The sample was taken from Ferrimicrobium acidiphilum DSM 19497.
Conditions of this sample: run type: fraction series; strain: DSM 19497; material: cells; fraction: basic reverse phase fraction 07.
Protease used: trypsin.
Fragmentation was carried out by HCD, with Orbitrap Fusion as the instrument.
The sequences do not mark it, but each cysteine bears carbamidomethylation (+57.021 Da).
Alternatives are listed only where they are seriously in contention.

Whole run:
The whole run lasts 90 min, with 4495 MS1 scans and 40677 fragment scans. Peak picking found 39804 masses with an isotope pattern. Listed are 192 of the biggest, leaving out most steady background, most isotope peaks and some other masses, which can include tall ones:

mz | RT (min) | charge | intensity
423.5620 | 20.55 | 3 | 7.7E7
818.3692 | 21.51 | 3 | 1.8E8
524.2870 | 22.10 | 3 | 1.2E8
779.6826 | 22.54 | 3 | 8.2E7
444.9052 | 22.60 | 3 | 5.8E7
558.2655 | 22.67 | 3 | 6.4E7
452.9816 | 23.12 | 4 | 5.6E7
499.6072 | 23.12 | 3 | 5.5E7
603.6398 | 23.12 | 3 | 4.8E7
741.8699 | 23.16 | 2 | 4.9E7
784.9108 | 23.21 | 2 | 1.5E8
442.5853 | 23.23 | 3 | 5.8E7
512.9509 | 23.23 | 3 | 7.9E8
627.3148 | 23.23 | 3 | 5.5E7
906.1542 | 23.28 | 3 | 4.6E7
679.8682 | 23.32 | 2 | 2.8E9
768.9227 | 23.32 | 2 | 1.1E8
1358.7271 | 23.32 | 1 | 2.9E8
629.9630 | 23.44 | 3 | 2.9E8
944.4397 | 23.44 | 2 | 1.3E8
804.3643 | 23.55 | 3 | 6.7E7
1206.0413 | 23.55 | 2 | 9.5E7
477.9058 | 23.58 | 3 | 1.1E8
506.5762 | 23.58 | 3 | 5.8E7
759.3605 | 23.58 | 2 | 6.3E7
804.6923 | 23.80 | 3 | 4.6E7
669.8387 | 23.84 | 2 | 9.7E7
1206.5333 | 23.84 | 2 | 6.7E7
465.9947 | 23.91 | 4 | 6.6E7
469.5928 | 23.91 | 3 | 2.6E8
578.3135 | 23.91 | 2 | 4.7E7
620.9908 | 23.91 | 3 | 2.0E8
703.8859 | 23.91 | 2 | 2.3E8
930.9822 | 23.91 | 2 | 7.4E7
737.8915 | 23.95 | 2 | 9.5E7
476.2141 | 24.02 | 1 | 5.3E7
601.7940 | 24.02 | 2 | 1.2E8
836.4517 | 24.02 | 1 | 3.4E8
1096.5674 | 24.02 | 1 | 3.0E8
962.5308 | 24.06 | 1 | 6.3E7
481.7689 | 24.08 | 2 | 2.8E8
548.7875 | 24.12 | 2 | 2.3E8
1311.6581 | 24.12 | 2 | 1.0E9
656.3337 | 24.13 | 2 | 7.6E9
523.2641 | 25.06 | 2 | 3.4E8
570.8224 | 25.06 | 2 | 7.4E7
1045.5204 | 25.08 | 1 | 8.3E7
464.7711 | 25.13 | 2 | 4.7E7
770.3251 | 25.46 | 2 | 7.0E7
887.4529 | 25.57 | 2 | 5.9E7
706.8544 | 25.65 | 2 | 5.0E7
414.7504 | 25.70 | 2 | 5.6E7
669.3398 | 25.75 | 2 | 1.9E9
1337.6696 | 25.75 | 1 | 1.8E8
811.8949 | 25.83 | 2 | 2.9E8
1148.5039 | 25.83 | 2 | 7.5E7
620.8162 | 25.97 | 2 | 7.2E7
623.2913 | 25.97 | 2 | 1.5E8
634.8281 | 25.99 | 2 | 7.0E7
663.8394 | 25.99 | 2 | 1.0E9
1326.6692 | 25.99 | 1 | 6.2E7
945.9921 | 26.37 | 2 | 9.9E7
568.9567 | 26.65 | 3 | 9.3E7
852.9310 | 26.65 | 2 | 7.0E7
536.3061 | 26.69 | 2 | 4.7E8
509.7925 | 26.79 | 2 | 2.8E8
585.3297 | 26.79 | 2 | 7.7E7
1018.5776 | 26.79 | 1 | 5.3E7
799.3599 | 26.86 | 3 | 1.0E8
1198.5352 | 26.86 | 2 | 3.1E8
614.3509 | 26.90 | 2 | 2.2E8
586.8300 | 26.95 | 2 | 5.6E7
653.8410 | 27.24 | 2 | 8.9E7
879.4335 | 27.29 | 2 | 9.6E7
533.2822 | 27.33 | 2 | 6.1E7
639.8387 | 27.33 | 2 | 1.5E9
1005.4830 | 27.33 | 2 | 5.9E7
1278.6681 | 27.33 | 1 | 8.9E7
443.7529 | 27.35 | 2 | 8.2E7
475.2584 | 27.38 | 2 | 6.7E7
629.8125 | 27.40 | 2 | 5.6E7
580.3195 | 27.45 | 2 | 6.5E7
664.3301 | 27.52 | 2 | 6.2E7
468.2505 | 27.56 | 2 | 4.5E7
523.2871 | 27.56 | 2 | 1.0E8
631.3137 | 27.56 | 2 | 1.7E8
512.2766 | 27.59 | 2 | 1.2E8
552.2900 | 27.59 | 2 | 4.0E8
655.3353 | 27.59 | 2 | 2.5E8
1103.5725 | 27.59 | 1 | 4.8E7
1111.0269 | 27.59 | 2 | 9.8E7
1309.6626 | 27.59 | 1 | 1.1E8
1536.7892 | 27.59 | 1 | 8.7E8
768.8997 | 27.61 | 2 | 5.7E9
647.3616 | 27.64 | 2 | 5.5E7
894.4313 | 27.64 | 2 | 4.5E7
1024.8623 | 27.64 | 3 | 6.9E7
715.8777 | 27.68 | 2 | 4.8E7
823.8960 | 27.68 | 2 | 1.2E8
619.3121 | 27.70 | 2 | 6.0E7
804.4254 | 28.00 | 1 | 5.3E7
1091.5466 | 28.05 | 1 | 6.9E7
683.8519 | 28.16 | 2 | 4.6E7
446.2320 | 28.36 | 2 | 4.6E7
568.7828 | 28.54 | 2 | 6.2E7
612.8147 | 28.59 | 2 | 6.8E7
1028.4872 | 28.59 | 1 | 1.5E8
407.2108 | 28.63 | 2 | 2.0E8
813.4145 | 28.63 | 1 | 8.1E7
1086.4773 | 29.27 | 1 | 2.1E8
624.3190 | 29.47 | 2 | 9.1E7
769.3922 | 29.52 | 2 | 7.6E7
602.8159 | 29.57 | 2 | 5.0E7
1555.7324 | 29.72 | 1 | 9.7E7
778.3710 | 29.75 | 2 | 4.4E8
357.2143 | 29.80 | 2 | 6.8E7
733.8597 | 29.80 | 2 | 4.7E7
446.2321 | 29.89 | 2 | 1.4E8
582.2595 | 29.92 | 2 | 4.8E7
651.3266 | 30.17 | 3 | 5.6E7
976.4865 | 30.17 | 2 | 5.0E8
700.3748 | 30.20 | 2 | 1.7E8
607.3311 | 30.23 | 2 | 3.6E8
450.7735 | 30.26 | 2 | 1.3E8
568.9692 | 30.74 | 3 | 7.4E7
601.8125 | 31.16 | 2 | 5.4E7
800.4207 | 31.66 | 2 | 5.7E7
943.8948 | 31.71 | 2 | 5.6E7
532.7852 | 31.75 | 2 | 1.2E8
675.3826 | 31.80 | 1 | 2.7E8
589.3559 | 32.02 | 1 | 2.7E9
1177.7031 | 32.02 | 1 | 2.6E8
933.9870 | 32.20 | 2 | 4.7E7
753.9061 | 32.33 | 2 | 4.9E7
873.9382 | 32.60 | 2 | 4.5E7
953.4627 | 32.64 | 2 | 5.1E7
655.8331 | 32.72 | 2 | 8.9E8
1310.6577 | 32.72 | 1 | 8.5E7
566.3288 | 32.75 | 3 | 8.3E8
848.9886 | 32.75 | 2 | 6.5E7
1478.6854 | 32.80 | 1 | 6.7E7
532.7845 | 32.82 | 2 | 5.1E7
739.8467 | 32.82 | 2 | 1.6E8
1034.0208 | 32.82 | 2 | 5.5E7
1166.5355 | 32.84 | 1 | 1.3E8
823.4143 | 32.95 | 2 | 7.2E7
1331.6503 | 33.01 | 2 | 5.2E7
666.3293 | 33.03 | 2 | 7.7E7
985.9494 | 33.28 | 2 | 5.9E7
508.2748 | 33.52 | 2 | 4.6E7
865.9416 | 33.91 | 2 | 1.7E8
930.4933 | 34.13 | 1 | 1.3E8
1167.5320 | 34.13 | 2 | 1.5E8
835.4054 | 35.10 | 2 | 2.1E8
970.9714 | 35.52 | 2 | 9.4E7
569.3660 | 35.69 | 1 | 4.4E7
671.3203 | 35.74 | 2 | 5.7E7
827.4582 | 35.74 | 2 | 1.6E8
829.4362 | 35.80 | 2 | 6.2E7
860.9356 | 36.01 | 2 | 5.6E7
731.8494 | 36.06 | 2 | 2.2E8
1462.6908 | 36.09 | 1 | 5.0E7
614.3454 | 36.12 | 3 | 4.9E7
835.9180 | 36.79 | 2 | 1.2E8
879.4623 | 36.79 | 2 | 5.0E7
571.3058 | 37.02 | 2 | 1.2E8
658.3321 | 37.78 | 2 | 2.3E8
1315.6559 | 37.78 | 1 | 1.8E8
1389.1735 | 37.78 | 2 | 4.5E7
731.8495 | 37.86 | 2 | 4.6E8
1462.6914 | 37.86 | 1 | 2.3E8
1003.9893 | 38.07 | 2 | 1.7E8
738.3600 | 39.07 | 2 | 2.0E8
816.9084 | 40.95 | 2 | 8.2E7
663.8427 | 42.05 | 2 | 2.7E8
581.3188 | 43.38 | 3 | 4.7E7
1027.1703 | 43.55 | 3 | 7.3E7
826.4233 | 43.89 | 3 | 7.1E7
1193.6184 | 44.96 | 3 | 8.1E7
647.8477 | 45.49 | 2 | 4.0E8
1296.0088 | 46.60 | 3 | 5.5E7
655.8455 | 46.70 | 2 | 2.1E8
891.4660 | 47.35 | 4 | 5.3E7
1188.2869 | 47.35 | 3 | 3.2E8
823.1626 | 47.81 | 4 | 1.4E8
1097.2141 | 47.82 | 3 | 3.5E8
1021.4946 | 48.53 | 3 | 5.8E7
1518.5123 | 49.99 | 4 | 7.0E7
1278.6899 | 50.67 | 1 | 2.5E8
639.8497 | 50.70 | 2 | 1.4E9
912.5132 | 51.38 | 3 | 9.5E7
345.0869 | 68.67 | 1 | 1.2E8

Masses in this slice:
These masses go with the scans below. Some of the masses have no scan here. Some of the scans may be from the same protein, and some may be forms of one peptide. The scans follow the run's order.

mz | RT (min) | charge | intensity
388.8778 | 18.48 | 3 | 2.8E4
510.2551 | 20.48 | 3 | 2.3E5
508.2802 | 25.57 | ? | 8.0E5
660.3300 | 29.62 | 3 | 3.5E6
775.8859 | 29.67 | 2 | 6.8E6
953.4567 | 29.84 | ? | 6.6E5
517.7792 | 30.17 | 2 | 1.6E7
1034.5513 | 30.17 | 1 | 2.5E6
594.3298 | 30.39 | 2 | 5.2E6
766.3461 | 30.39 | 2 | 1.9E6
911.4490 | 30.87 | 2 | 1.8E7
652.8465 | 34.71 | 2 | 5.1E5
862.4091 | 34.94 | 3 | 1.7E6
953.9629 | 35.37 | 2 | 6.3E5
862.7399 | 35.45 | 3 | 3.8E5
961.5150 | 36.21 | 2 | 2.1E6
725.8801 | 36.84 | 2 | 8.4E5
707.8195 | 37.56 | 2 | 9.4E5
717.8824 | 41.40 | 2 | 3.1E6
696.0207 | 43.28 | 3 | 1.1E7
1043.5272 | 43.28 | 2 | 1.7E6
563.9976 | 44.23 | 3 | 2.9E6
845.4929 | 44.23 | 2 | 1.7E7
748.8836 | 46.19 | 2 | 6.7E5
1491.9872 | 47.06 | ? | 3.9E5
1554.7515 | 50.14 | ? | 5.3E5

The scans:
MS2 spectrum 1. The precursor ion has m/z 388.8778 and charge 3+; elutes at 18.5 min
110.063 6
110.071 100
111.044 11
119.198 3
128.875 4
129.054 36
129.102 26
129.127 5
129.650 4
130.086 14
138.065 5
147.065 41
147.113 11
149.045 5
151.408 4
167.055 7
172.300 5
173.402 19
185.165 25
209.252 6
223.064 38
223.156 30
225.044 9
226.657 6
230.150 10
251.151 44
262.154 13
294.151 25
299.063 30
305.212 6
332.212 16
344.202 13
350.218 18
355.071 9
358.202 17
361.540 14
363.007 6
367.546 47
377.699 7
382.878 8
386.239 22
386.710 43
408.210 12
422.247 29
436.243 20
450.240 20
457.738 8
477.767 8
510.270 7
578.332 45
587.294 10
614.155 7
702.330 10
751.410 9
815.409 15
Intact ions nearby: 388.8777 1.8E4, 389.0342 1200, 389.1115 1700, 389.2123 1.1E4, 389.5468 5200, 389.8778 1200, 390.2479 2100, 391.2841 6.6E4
Peak annotations:
y1	147.113
y2	294.151
y4	450.240
y5	587.294
y6	702.330
y7	815.409
y7++	408.210
y8++	457.738
b2	251.151
b3	350.218
b5	578.332
b6++	358.202
b7++	386.710
b8++	436.243
y1-H2O	129.102
y1-NH3	130.086
y2-CH4SO	230.150
y4-CH4SO	386.239
y7-CH4SO	751.410
b3-H2O	332.212
b7-H2O++	377.699
a2	223.156
precursor-CH4SO+++	367.546
precursor-H2O+++	382.878
H immonium	110.071
Top hit: HLVLDHGVM[Oxidation]K [secure]

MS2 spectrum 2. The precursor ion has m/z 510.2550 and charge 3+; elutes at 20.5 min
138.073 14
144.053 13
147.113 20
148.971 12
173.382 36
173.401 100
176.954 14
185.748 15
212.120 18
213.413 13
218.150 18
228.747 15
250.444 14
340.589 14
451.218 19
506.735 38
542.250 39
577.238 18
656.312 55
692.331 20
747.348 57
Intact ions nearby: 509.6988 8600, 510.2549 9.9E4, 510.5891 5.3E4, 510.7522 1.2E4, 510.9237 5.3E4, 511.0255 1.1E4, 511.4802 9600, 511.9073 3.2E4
Peak annotations:
y1	147.113
y2	218.150
b4	577.238
b6	747.348
b8++	506.735
b9++	542.250
b11++	656.312
Top hit: RW[Dioxidation]SDGLHQAVEAK [probable]

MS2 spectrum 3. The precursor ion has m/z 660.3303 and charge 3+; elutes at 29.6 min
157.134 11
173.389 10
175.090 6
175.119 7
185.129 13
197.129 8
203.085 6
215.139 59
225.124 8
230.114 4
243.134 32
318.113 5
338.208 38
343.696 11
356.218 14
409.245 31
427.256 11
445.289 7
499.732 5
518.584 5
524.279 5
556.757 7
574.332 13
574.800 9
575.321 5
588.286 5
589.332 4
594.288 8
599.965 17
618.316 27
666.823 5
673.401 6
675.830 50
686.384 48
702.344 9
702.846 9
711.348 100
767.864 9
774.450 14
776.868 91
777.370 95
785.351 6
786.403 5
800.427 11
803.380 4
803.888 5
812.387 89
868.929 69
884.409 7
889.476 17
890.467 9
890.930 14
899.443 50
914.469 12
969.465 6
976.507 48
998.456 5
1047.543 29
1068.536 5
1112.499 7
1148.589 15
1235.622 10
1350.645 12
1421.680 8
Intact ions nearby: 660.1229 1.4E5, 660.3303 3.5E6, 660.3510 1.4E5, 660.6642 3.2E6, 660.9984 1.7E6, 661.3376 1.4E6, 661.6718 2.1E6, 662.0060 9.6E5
Peak annotations:
y1	175.119
y4	445.289
y5	574.332
y6	673.401
y7	774.450
y8	889.476
y9	976.507
y10	1047.543
y10++	524.279
y11	1148.589
y11++	574.800
y12	1235.622
y12++	618.316
y13	1350.645
y13++	675.830
y14	1421.680
y14++	711.348
y15++	776.868
y16++	812.387
y17++	868.929
b2	243.134
b3	356.218
b4	427.256
y13-H2O++	666.823
y14-H2O++	702.344
y15-H2O++	767.864
y16-H2O++	803.380
b2-H2O	225.124
b3-H2O	338.208
b4-H2O	409.245
a2	215.139
int LA-CO	157.134
int AM-CO	175.090
int LA	185.129
int AM	203.085
int MAD	318.113
y14-H2O++ M+1	702.846
y15++ M+1	777.370
y16-H2O++ M+1	803.888
Top hit: EILAMADSTASN[Deamidated]TVEAAKR [secure]

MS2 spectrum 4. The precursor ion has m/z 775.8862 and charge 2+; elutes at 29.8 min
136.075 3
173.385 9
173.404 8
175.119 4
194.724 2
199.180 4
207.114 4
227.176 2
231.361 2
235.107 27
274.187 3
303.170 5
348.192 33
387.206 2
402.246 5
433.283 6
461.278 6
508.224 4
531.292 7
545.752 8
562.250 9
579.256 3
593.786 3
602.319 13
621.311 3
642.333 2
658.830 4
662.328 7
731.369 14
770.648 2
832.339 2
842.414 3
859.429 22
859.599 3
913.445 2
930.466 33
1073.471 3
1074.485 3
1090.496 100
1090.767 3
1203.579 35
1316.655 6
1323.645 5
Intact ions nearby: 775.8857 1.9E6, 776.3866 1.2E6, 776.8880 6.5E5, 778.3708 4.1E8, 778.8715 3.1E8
Peak annotations:
y1	175.119
y2	274.187
y3	402.246
y4	531.292
y5	602.319
y6	731.369
y7	859.429
y8	930.466
y9	1090.496
y9++	545.752
y10	1203.579
y11	1316.655
y11++	658.830
b2	235.107
b3	348.192
b4	461.278
b5	621.311
y8-NH3	913.445
y9-NH3	1073.471
y10-NH3++	593.786
a2	207.114
a4	433.283
int LI-CO	199.180
int LI	227.176
int LIC	387.206
Y immonium	136.075
Top hit: YALICAQEAEQVR [secure]

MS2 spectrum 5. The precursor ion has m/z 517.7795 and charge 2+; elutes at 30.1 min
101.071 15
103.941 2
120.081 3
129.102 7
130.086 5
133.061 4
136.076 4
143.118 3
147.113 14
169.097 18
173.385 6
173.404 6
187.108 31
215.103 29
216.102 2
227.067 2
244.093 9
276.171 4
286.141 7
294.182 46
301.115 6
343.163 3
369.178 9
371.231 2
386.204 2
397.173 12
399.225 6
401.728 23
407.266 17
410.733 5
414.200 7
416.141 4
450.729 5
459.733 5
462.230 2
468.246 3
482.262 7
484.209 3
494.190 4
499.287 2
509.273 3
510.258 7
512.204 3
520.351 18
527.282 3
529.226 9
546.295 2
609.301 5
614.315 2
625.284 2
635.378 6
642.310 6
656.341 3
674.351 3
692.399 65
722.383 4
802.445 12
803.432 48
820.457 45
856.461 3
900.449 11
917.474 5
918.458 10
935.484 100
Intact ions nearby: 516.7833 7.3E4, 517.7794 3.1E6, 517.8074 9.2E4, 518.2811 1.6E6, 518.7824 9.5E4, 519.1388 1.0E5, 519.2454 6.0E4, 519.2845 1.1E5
Peak annotations:
y1	147.113
y2	294.182
y3	407.266
y4	520.351
y5	635.378
y6	692.399
y7	820.457
y7++	410.733
y8	935.484
y8++	468.246
b2	215.103
b3	343.163
y1-H2O	129.102
y1-NH3	130.086
y2-H2O	276.171
y7-H2O	802.445
y7-NH3	803.432
y7-H2O++	401.728
y8-H2O	917.474
y8-NH3	918.458
y8-NH3++	459.733
a2	187.108
int DQ	244.093
int GDL	286.141
int DQG	301.115
int GDLI	399.225
int QGDL	414.200
int DQGD	416.141
Q immonium	101.071
F immonium	120.081
Top hit: VDQGDLIFK [secure]

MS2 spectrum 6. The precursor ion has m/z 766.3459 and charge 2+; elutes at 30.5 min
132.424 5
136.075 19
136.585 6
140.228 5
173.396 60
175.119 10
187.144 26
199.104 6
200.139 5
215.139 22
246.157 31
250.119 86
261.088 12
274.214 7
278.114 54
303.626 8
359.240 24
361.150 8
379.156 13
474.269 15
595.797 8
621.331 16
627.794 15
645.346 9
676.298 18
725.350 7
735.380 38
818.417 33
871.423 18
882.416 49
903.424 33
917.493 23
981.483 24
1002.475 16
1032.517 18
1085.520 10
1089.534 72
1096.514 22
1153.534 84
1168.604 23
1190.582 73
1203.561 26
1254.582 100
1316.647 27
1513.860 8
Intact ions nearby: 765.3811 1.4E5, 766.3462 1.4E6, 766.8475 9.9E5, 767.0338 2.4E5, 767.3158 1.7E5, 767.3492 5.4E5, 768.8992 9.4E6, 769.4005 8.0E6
Peak annotations:
y1	175.119
y2	246.157
y3	359.240
y4	474.269
y5	621.331
y6	735.380
y7	882.416
y8	981.483
y9	1096.514
y10	1153.534
y11	1254.582
y11++	627.794
b2	278.114
y7-CH4SO	818.417
y9-CH4SO	1032.517
y10-CH4SO	1089.534
y11-CH4SO	1190.582
y11-CH4SO++	595.797
b2-NH3	261.088
b3-H2O	361.150
a2	250.119
Y immonium	136.075
Top hit: NYTGDVM[Oxidation]NFDIAR [secure]

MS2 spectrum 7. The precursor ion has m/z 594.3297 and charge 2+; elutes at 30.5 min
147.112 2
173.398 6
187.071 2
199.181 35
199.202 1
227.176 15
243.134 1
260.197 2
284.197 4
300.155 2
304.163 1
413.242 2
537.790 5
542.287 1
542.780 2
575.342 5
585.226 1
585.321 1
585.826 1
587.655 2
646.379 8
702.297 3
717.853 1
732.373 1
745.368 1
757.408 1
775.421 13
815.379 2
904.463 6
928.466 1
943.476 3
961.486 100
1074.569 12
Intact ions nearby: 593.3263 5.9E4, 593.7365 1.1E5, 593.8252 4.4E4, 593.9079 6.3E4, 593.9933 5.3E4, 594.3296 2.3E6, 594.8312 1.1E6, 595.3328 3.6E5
Peak annotations:
y1	147.112
y2	260.197
y5	575.342
y6	646.379
y7	775.421
y8	904.463
y9	961.486
y10	1074.569
y10++	537.790
b2	227.176
b3	284.197
b4	413.242
b5	542.287
b9	928.466
y7-H2O	757.408
y9-H2O	943.476
a2	199.181
precursor-H2O++	585.321
int GQ[Deamidated]	187.071
int LGQ[Deamidated]	300.155
precursor-H2O++ M+1	585.826
Top hit: LLGQ[Deamidated]EASEVLK [secure]

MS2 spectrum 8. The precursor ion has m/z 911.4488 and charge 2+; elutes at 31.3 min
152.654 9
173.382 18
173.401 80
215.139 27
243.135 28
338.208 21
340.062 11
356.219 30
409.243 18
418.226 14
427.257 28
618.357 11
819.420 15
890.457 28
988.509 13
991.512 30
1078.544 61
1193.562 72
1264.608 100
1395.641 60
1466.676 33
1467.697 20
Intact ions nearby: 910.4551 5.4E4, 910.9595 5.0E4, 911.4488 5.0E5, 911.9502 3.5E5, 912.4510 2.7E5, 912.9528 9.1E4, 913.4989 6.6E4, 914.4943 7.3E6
Against scan 3, this peptide measures about 157.09 Da lighter. The peaks in common include that scan's b2, b3 and b4. Moved by the same mass: scan 3's y9 to 819.420 (y8 here), y10 to 890.457 (y9 here), y11 to 991.512 (y10 here), y12 to 1078.544 (y11 here), y13 to 1193.562 (y12 here).
Peak annotations:
y4	418.226
y6	618.357
y8	819.420
y9	890.457
y10	991.512
y11	1078.544
y12	1193.562
y13	1264.608
y14	1395.641
y15	1466.676
b2	243.135
b3	356.219
b4	427.257
b3-H2O	338.208
b4-H2O	409.243
a2	215.139
Top hit: EILAMADSTASNTVEAAK [secure]

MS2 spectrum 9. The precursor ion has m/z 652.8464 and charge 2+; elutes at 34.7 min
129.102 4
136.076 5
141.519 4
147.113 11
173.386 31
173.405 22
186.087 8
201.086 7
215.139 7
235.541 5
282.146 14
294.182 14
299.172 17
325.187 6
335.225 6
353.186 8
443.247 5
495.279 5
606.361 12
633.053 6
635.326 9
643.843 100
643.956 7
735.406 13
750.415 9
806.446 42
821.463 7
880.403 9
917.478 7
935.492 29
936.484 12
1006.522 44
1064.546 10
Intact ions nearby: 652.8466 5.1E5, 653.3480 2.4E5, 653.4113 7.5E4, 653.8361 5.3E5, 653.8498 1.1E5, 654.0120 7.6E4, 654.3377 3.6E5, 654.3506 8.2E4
Peak annotations:
y1	147.113
y2	294.182
y5	606.361
y6	735.406
y7	806.446
y8	935.492
y9	1006.522
b2	186.087
b3	299.172
y1-H2O	129.102
y8-H2O	917.478
b3-NH3	282.146
b4-NH3	353.186
precursor-H2O++	643.843
int AE	201.086
Top hit: QGLAEAQ[Deamidated]QALFK [probable]

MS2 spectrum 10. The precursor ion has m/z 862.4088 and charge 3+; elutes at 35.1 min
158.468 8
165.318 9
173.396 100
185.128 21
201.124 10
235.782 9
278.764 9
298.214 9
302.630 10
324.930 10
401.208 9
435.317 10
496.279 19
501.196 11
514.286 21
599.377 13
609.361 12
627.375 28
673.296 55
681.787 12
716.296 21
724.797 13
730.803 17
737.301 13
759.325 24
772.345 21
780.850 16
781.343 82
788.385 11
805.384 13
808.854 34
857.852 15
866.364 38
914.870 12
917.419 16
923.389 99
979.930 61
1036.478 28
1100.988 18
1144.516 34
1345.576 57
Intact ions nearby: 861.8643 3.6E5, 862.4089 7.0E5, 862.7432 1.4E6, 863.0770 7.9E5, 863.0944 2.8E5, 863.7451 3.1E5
Peak annotations:
y6	788.385
y7	917.419
y11	1345.576
y11++	673.296
y12++	730.803
y14++	808.854
y15++	866.364
y16++	923.389
y17++	979.930
y18++	1036.478
y19++	1100.988
y20++	1144.516
b2	185.128
b3	298.214
b5	514.286
b6	627.375
y15-NH3++	857.852
y16-NH3++	914.870
b5-H2O	496.279
b6-H2O	609.361
a6	599.377
int LS	201.124
int ALSE	401.208
Top hit: LALSELINN[Deamidated]GVDPESDEGQQHYR [probable]

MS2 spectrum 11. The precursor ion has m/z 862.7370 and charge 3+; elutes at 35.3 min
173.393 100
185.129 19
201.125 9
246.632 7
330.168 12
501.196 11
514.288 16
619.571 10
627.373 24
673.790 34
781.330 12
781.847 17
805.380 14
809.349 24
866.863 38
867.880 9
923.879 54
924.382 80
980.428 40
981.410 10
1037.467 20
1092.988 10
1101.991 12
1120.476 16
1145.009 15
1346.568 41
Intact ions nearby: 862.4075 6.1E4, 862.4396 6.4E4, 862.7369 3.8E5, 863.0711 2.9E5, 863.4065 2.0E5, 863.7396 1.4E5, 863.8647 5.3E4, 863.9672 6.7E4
Peak annotations:
y9	1120.476
y11	1346.568
y11++	673.790
y14++	809.349
y15++	866.863
y16++	923.879
y17++	980.428
y20++	1145.009
b2	185.129
b5	514.288
b6	627.373
y19-NH3++	1092.988
int LS	201.125
int LSE	330.168
y16++ M+1	924.382
Top hit: LALSELINN[Deamidated]GVDPESDEGQ[Deamidated]QHYR [uncertain]; alternatively LALSELINN[Deamidated]GVDPESDEGQQ[Deamidated]HYR [uncertain]

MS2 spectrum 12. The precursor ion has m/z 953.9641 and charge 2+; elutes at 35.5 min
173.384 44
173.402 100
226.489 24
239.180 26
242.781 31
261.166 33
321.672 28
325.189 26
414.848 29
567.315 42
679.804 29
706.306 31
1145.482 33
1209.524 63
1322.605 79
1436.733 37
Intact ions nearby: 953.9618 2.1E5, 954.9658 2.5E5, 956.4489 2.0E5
Peak annotations:
y6	706.306
y10	1209.524
y11	1322.605
b6-H2O	567.315
Top hit: EGAITLIEQM[Oxidation]VNDSQSR [uncertain]

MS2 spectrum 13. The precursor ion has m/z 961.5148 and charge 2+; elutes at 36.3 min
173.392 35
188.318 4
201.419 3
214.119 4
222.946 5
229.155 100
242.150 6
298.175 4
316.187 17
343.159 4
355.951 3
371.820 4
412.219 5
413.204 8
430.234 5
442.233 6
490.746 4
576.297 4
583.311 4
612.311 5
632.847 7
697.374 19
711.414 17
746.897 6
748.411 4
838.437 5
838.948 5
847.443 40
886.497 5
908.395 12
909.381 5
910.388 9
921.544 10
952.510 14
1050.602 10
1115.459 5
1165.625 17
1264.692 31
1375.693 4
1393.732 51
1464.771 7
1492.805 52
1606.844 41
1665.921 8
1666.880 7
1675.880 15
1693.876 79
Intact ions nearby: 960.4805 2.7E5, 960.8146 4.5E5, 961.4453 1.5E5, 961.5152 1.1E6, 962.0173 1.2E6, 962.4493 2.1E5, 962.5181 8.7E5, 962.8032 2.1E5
Peak annotations:
y2	229.155
y3	316.187
y4	430.234
b3	242.150
b7	711.414
b9	921.544
b10	1050.602
b11	1165.625
b11++	583.311
b12	1264.692
b12++	632.847
b13	1393.732
b13++	697.374
b14	1492.805
b14++	746.897
b15	1606.844
b16	1693.876
b16++	847.443
y3-H2O	298.175
y4-H2O	412.219
y4-NH3	413.204
b16-H2O	1675.880
b16-H2O++	838.437
precursor-H2O++	952.510
int VN	214.119
int EVN	343.159
int VEVN	442.233
Top hit: AVALAERPIEDVEVNSPL [secure]

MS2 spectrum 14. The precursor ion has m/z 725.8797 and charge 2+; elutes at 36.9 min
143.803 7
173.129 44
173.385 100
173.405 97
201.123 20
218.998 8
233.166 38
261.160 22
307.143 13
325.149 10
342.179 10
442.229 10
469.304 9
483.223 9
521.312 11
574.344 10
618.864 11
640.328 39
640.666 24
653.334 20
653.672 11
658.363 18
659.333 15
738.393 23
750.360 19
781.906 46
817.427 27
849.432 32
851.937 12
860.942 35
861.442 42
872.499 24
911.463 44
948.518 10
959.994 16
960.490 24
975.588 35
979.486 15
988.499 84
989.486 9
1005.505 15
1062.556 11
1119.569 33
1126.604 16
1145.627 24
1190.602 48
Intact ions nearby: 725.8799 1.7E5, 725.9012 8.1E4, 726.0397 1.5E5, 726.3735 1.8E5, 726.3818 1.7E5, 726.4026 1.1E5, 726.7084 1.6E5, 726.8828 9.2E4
Peak annotations:
y6	750.360
y7	849.432
y9	1005.505
y10	1062.556
y11	1119.569
y12	1190.602
b2	261.160
y9-NH3	988.499
y12-CH4SO	1126.604
a2	233.166
Top hit: LFAGGGVVNWVM[Oxidation]GK [probable]

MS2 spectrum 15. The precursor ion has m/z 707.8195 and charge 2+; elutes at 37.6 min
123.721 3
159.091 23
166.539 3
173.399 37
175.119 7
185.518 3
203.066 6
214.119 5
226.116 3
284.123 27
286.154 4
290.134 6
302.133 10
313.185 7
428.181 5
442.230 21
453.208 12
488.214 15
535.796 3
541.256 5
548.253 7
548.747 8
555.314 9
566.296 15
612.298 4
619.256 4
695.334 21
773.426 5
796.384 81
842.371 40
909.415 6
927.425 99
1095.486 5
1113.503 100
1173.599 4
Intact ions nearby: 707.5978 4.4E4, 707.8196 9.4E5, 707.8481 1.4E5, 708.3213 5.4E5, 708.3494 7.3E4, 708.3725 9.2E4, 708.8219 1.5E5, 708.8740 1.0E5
Peak annotations:
y1	175.119
y3	453.208
y4	566.296
y5	695.334
y6	796.384
y7	927.425
y8	1113.503
b2	203.066
b3	302.133
b4	488.214
b5	619.256
y7-H2O	909.415
y8-H2O	1095.486
y8-H2O++	548.253
y8-NH3++	548.747
b3-H2O	284.123
int VW	286.154
W immonium	159.091
Top hit: DSVWMTQ[Deamidated]IYDR [secure]

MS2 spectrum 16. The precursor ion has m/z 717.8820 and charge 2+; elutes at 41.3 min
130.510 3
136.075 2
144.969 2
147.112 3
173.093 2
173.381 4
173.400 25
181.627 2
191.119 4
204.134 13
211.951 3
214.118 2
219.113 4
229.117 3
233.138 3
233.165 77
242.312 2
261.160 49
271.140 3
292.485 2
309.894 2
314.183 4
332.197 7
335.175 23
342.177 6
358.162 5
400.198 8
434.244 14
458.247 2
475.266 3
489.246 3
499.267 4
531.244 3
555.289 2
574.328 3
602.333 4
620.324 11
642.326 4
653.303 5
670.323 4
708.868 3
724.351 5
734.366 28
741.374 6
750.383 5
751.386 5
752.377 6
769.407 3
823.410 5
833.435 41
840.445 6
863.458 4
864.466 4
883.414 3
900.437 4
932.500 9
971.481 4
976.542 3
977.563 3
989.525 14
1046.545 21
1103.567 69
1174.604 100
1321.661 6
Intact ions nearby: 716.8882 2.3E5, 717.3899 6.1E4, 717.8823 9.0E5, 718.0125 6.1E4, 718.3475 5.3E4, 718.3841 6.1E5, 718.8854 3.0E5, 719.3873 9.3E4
Relative to scan 14, this peptide measures about 16.00 Da lighter. Recurring here: that scan's b2. Shifted by that mass: that scan's y6 to 734.366, y7 to 833.435, y9 to 989.525, y10 to 1046.545, y11 to 1103.567.
Peak annotations:
y1	147.112
y2	204.134
y3	335.175
y4	434.244
y5	620.324
y6	734.366
y7	833.435
y8	932.500
y9	989.525
y10	1046.545
y11	1103.567
y12	1174.604
y13	1321.661
b2	261.160
b3	332.197
b7	602.333
b3-H2O	314.183
a2	233.165
int FA-CO	191.119
int VN	214.118
int FA	219.113
int GGGV	271.140
int VNW	400.198
int VVNW	499.267
Top hit: LFAGGGVVNWVMGK [secure]
Probable co-eluting peptide: VEEVLLFEADLR (2+), giving b2 229.117, b3 358.162, y6 750.383, y7 863.458, y8 976.542

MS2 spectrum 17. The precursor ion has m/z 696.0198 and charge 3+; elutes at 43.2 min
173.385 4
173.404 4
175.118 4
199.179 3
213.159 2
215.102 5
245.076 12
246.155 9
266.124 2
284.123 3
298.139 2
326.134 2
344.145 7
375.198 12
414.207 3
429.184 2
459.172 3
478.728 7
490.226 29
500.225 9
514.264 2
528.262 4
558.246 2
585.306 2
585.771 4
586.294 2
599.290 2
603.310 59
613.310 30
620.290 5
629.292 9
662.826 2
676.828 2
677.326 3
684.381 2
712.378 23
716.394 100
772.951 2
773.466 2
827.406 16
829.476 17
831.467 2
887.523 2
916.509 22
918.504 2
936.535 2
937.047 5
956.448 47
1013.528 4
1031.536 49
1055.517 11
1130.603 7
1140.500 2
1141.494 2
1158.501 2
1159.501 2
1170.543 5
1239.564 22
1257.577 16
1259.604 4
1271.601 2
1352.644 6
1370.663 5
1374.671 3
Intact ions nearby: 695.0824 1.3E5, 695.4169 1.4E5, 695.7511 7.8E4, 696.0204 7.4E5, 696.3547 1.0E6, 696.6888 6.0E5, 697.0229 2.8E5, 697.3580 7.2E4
Peak annotations:
y1	175.118
y2	246.155
y3	375.198
y4	490.226
y5	603.310
y6	716.394
y7	829.476
y8	916.509
y9	1031.536
y10	1130.603
y12	1374.671
b3	266.124
b4	429.184
b5	500.225
b6	613.310
b7	712.378
b8	827.406
b8++	414.207
b9	956.448
b9++	478.728
b10	1055.517
b10++	528.262
b11	1170.543
b11++	585.771
b12	1257.577
b12++	629.292
b13	1370.663
y9-H2O	1013.528
b12-H2O	1239.564
b12-H2O++	620.290
b13-H2O	1352.644
b13-H2O++	676.828
a7	684.381
int IV	213.159
int VD	215.102
int DE	245.076
int VDE-H2O	326.134
int VDE	344.145
int DEVD	459.172
b13-H2O++ M+1	677.326
Top hit: GHAYAIVDEVDSILIDEAR [secure]

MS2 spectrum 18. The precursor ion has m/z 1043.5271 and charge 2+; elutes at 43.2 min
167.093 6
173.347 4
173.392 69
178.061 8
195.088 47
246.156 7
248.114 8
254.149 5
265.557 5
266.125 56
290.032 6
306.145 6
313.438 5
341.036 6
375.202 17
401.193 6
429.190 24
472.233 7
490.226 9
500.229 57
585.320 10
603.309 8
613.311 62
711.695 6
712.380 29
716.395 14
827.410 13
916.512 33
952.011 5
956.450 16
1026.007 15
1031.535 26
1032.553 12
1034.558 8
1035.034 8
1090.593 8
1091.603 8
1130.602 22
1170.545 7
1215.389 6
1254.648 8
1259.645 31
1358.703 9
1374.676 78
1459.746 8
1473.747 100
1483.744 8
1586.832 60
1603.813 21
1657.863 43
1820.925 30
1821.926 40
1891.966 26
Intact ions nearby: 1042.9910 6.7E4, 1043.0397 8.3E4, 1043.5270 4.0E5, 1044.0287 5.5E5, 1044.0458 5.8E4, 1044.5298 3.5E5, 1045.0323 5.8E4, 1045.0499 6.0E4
Same neutral mass as scan 17, in a different charge state and at about the same time. The peaks in common include that scan's y3, y4, y5, y6, y8, y9, y10 and y12.
Peak annotations:
y2	246.156
y3	375.202
y4	490.226
y5	603.309
y6	716.395
y8	916.512
y9	1031.535
y10	1130.602
y11	1259.645
y12	1374.676
y13	1473.747
y14	1586.832
y15	1657.863
y16	1820.925
y17	1891.966
b2	195.088
b3	266.125
b4	429.190
b5	500.229
b6	613.311
b7	712.380
b8	827.410
b9	956.450
b11	1170.545
b14	1483.744
b3-H2O	248.114
a2	167.093
a4	401.193
a5	472.233
a6	585.320
int AYA	306.145
y16 M+1	1821.926
Top hit: GHAYAIVDEVDSILIDEAR [secure]

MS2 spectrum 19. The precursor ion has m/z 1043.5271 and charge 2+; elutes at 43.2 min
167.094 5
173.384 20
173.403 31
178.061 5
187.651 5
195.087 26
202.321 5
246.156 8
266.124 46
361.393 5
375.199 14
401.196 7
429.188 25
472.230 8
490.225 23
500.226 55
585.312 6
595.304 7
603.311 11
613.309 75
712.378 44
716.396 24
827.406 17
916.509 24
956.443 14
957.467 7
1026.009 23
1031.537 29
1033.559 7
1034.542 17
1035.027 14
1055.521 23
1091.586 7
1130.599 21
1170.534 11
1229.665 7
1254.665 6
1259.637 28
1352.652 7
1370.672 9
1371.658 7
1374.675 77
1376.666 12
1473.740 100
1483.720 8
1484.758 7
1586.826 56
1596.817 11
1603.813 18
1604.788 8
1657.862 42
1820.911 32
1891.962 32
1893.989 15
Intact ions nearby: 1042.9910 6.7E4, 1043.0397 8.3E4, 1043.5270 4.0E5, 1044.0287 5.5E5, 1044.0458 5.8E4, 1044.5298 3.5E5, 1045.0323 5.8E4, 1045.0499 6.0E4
Same precursor as scan 18 and at about the same time. The peaks in common include that scan's y10, y11, y12, y13, y14, y15, y16 and y17.
Peak annotations:
y2	246.156
y3	375.199
y4	490.225
y5	603.311
y6	716.396
y8	916.509
y9	1031.537
y10	1130.599
y11	1259.637
y12	1374.675
y13	1473.740
y14	1586.826
y15	1657.862
y16	1820.911
y17	1891.962
b2	195.087
b3	266.124
b4	429.188
b5	500.226
b6	613.309
b7	712.378
b8	827.406
b9	956.443
b10	1055.521
b11	1170.534
b13	1370.672
b15	1596.817
b6-H2O	595.304
b13-H2O	1352.652
a2	167.094
a4	401.196
a5	472.230
a6	585.312
Top hit: GHAYAIVDEVDSILIDEAR [secure]

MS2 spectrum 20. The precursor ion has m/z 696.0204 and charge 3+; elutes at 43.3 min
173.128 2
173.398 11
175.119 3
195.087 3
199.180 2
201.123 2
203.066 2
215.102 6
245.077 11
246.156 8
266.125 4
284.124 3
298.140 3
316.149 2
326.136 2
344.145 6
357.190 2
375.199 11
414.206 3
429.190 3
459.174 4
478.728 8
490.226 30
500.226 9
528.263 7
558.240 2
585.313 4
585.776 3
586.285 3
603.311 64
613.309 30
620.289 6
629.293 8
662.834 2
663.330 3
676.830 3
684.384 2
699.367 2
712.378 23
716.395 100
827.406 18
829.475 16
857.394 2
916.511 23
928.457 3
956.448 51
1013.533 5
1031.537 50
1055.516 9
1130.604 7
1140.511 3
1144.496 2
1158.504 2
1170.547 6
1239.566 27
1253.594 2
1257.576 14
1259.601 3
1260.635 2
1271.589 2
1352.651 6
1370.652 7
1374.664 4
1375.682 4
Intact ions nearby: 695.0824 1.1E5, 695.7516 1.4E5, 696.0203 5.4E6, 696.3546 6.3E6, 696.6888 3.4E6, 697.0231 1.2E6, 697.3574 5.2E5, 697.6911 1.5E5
Same neutral mass as scan 18, in a different charge state and at about the same time. Shared peaks include that scan's y3, y4, y5, y6, y8, y9, y10 and y12.
Peak annotations:
y1	175.119
y2	246.156
y3	375.199
y4	490.226
y5	603.311
y6	716.395
y7	829.475
y8	916.511
y9	1031.537
y10	1130.604
y12	1374.664
b2	195.087
b3	266.125
b4	429.190
b5	500.226
b6	613.309
b7	712.378
b8	827.406
b8++	414.206
b9	956.448
b9++	478.728
b10	1055.516
b10++	528.263
b11	1170.547
b11++	585.776
b12	1257.576
b12++	629.293
b13	1370.652
y3-H2O	357.190
y5-NH3	586.285
y6-NH3	699.367
y9-H2O	1013.533
b12-H2O	1239.566
b12-H2O++	620.289
b13-H2O	1352.651
b13-H2O++	676.830
a6	585.313
a7	684.384
a9	928.457
int SI-CO	173.128
int SI	201.123
int DS	203.066
int VD	215.102
int DE	245.077
int DSI-H2O	298.140
int DSI	316.149
int VDE-H2O	326.136
int VDE	344.145
int DEVD	459.174
Top hit: GHAYAIVDEVDSILIDEAR [secure]

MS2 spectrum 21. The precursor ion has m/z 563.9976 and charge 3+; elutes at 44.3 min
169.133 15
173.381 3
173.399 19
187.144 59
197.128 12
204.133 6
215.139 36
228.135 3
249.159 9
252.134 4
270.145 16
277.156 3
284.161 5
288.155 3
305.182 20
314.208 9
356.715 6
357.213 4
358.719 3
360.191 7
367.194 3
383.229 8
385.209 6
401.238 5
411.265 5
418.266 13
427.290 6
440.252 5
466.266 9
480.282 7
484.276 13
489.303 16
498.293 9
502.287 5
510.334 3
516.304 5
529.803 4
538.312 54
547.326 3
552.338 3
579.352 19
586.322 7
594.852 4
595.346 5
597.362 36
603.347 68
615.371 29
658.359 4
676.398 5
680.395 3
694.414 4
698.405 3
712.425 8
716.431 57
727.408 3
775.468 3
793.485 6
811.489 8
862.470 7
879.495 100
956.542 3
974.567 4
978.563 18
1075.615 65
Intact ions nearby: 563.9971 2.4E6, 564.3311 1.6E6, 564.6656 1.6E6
Peak annotations:
y2	204.133
y3	305.182
y4	418.266
y5	489.303
y6	603.347
y7	716.431
y7++	358.719
y8	879.495
y8++	440.252
y9	978.563
y10	1075.615
y10++	538.312
y11++	594.852
b2	215.139
b3	314.208
b4	401.238
b5	502.287
b6	615.371
b7	712.425
b8	811.489
y3-NH3	288.155
y6-NH3	586.322
y8-NH3	862.470
y10-NH3++	529.803
b2-H2O	197.128
b4-H2O	383.229
b5-H2O	484.276
b6-H2O	597.362
b7-H2O	694.414
b8-H2O	793.485
b9-H2O	956.542
a2	187.144
int LN	228.135
int YL-CO	249.159
int YL	277.156
int PVY	360.191
int PVYLNA	658.359
Top hit: TLVSTLPVYLNALTGK [secure]

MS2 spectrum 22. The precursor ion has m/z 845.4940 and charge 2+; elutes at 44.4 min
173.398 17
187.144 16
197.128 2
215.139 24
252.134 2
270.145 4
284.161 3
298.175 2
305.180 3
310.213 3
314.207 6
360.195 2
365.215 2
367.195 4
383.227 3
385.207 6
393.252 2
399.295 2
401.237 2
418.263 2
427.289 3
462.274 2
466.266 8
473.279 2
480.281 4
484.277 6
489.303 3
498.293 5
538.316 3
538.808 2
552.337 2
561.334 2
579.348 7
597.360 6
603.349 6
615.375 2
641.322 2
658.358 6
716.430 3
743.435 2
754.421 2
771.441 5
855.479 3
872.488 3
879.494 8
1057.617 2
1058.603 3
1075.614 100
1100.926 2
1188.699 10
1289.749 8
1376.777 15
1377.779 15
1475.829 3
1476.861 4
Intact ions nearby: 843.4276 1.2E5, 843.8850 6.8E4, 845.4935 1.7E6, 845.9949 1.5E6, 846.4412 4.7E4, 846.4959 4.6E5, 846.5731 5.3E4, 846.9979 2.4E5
The same neutral mass as scan 21, in a different charge state and at about the same time. The peaks in common include that scan's y3, y4, y5, y6, y7, y8, y10 and y10++.
Peak annotations:
y3	305.180
y4	418.263
y5	489.303
y6	603.349
y7	716.430
y8	879.494
y10	1075.614
y10++	538.316
y11	1188.699
y12	1289.749
y13	1376.777
y14	1475.829
b2	215.139
b3	314.207
b4	401.237
b6	615.375
y10-H2O	1057.617
b2-H2O	197.128
b4-H2O	383.227
b5-H2O	484.277
b6-H2O	597.360
a2	187.144
int LPV	310.213
int PVY	360.195
int LPVY	473.279
int PVYLNA	658.358
y13 M+1	1377.779
Top hit: TLVSTLPVYLNALTGK [secure]

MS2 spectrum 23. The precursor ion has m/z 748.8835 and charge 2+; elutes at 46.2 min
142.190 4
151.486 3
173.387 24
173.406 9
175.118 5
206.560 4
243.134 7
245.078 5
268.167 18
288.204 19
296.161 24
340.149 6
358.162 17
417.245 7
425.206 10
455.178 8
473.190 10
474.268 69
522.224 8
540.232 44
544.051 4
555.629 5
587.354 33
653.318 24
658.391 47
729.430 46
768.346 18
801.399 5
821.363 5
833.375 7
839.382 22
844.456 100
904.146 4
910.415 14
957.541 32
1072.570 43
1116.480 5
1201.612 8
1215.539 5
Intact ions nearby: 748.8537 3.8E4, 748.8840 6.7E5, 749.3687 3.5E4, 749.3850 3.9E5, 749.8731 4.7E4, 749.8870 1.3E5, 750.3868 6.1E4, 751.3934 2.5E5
Peak annotations:
y1	175.118
y2	288.204
y3	417.245
y4	474.268
y5	587.354
y6	658.391
y7	729.430
y8	844.456
y9	957.541
y10	1072.570
y11	1201.612
b3	296.161
b4	425.206
b5	540.232
b6	653.318
b7	768.346
b8	839.382
b9	910.415
b5-H2O	522.224
b8-H2O	821.363
a3	268.167
int IE	243.134
int ED	245.078
int IED-H2O	340.149
int IED	358.162
int EDLD	473.190
Top hit: [Gln->pyro-Glu]-QAIEDLDAAIGEIR [secure]

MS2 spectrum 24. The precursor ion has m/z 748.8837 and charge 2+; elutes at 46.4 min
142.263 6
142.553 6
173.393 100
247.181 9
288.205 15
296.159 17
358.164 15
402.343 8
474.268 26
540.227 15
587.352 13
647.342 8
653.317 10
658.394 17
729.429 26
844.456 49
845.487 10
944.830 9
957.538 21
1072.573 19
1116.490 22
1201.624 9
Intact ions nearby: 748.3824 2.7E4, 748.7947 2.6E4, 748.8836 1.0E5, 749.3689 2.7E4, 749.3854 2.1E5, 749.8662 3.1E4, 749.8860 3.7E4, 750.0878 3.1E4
Same precursor as scan 23 and at about the same time. The peaks in common include scan 23's y4, y5, y6, y7, y8, y9, y10 and y11.
Peak annotations:
y2	288.205
y4	474.268
y5	587.352
y6	658.394
y7	729.429
y8	844.456
y9	957.538
y10	1072.573
y11	1201.624
b3	296.159
b5	540.227
b6	653.317
int IED	358.164
Top hit: [Gln->pyro-Glu]-QAIEDLDAAIGEIR [secure]

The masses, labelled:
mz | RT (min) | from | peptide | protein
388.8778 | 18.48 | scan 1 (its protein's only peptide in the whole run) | HLVLDHGVM[Oxidation]K | yidC (rests on one peptide)
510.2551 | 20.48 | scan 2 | RW[Dioxidation]SDGLHQAVEAK | secA
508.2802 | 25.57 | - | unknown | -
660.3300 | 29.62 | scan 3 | EILAMADSTASN[Deamidated]TVEAAKR | Cell wall synthesis protein Wag31 (A0A0D8FTG4)
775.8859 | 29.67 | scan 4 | YALICAQEAEQVR | secA
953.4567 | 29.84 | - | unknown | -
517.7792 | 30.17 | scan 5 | VDQGDLIFK | secA
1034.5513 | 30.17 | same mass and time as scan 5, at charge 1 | VDQGDLIFK | secA
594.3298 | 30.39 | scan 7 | LLGQ[Deamidated]EASEVLK | Cell wall synthesis protein Wag31 (A0A0D8FTG4)
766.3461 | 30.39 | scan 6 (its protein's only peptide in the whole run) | NYTGDVM[Oxidation]NFDIAR | dhaK (rests on one peptide)
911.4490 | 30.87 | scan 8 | EILAMADSTASNTVEAAK | Cell wall synthesis protein Wag31 (A0A0D8FTG4)
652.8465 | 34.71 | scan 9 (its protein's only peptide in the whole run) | QGLAEAQ[Deamidated]QALFK | yidC (rests on one peptide)
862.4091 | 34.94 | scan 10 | LALSELINN[Deamidated]GVDPESDEGQQHYR | secA
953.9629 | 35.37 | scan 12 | EGAITLIEQM[Oxidation]VNDSQSR (uncertain) | Cell wall synthesis protein Wag31 (A0A0D8FTG4), if the peptide is right
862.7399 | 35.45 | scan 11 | LALSELINN[Deamidated]GVDPESDEGQ[Deamidated]QHYR (site uncertain) | secA
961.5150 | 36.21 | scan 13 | AVALAERPIEDVEVNSPL | secA
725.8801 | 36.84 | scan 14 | LFAGGGVVNWVM[Oxidation]GK | secA
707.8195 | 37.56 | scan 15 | DSVWMTQ[Deamidated]IYDR | secA
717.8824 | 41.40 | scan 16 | LFAGGGVVNWVMGK | secA
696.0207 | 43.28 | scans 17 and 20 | GHAYAIVDEVDSILIDEAR | secA
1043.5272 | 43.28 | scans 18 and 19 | GHAYAIVDEVDSILIDEAR | secA
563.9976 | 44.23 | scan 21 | TLVSTLPVYLNALTGK | secA
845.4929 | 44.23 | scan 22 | TLVSTLPVYLNALTGK | secA
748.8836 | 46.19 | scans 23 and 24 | [Gln->pyro-Glu]-QAIEDLDAAIGEIR | devS
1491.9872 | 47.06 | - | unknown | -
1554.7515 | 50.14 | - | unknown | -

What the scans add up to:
- Scans 1 and 9: 2 peptides of Membrane protein insertase YidC (yidC, A0A0D8FU09). These scans cover residues 77-88 and 144-153 of its 330 residues.
- Scans 2, 4, 5, 10, 11, 13, 14, 15, 16, 17, 18, 19, 20, 21 and 22: 9 peptides of Protein translocase subunit SecA (secA, A0A0D8FVV7). These scans cover residues 107-122, 137-147, 201-219, 329-341, 402-410, 503-525, 531-543, 591-604 and 867-884 of its 912 residues.
- Scans 3, 7 and 8: 3 peptides of Cell wall synthesis protein Wag31 (FEAC_18950, A0A0D8FTG4). These scans cover residues 77-87 and 150-168 of its 735 residues. Scan 12 may belong here too.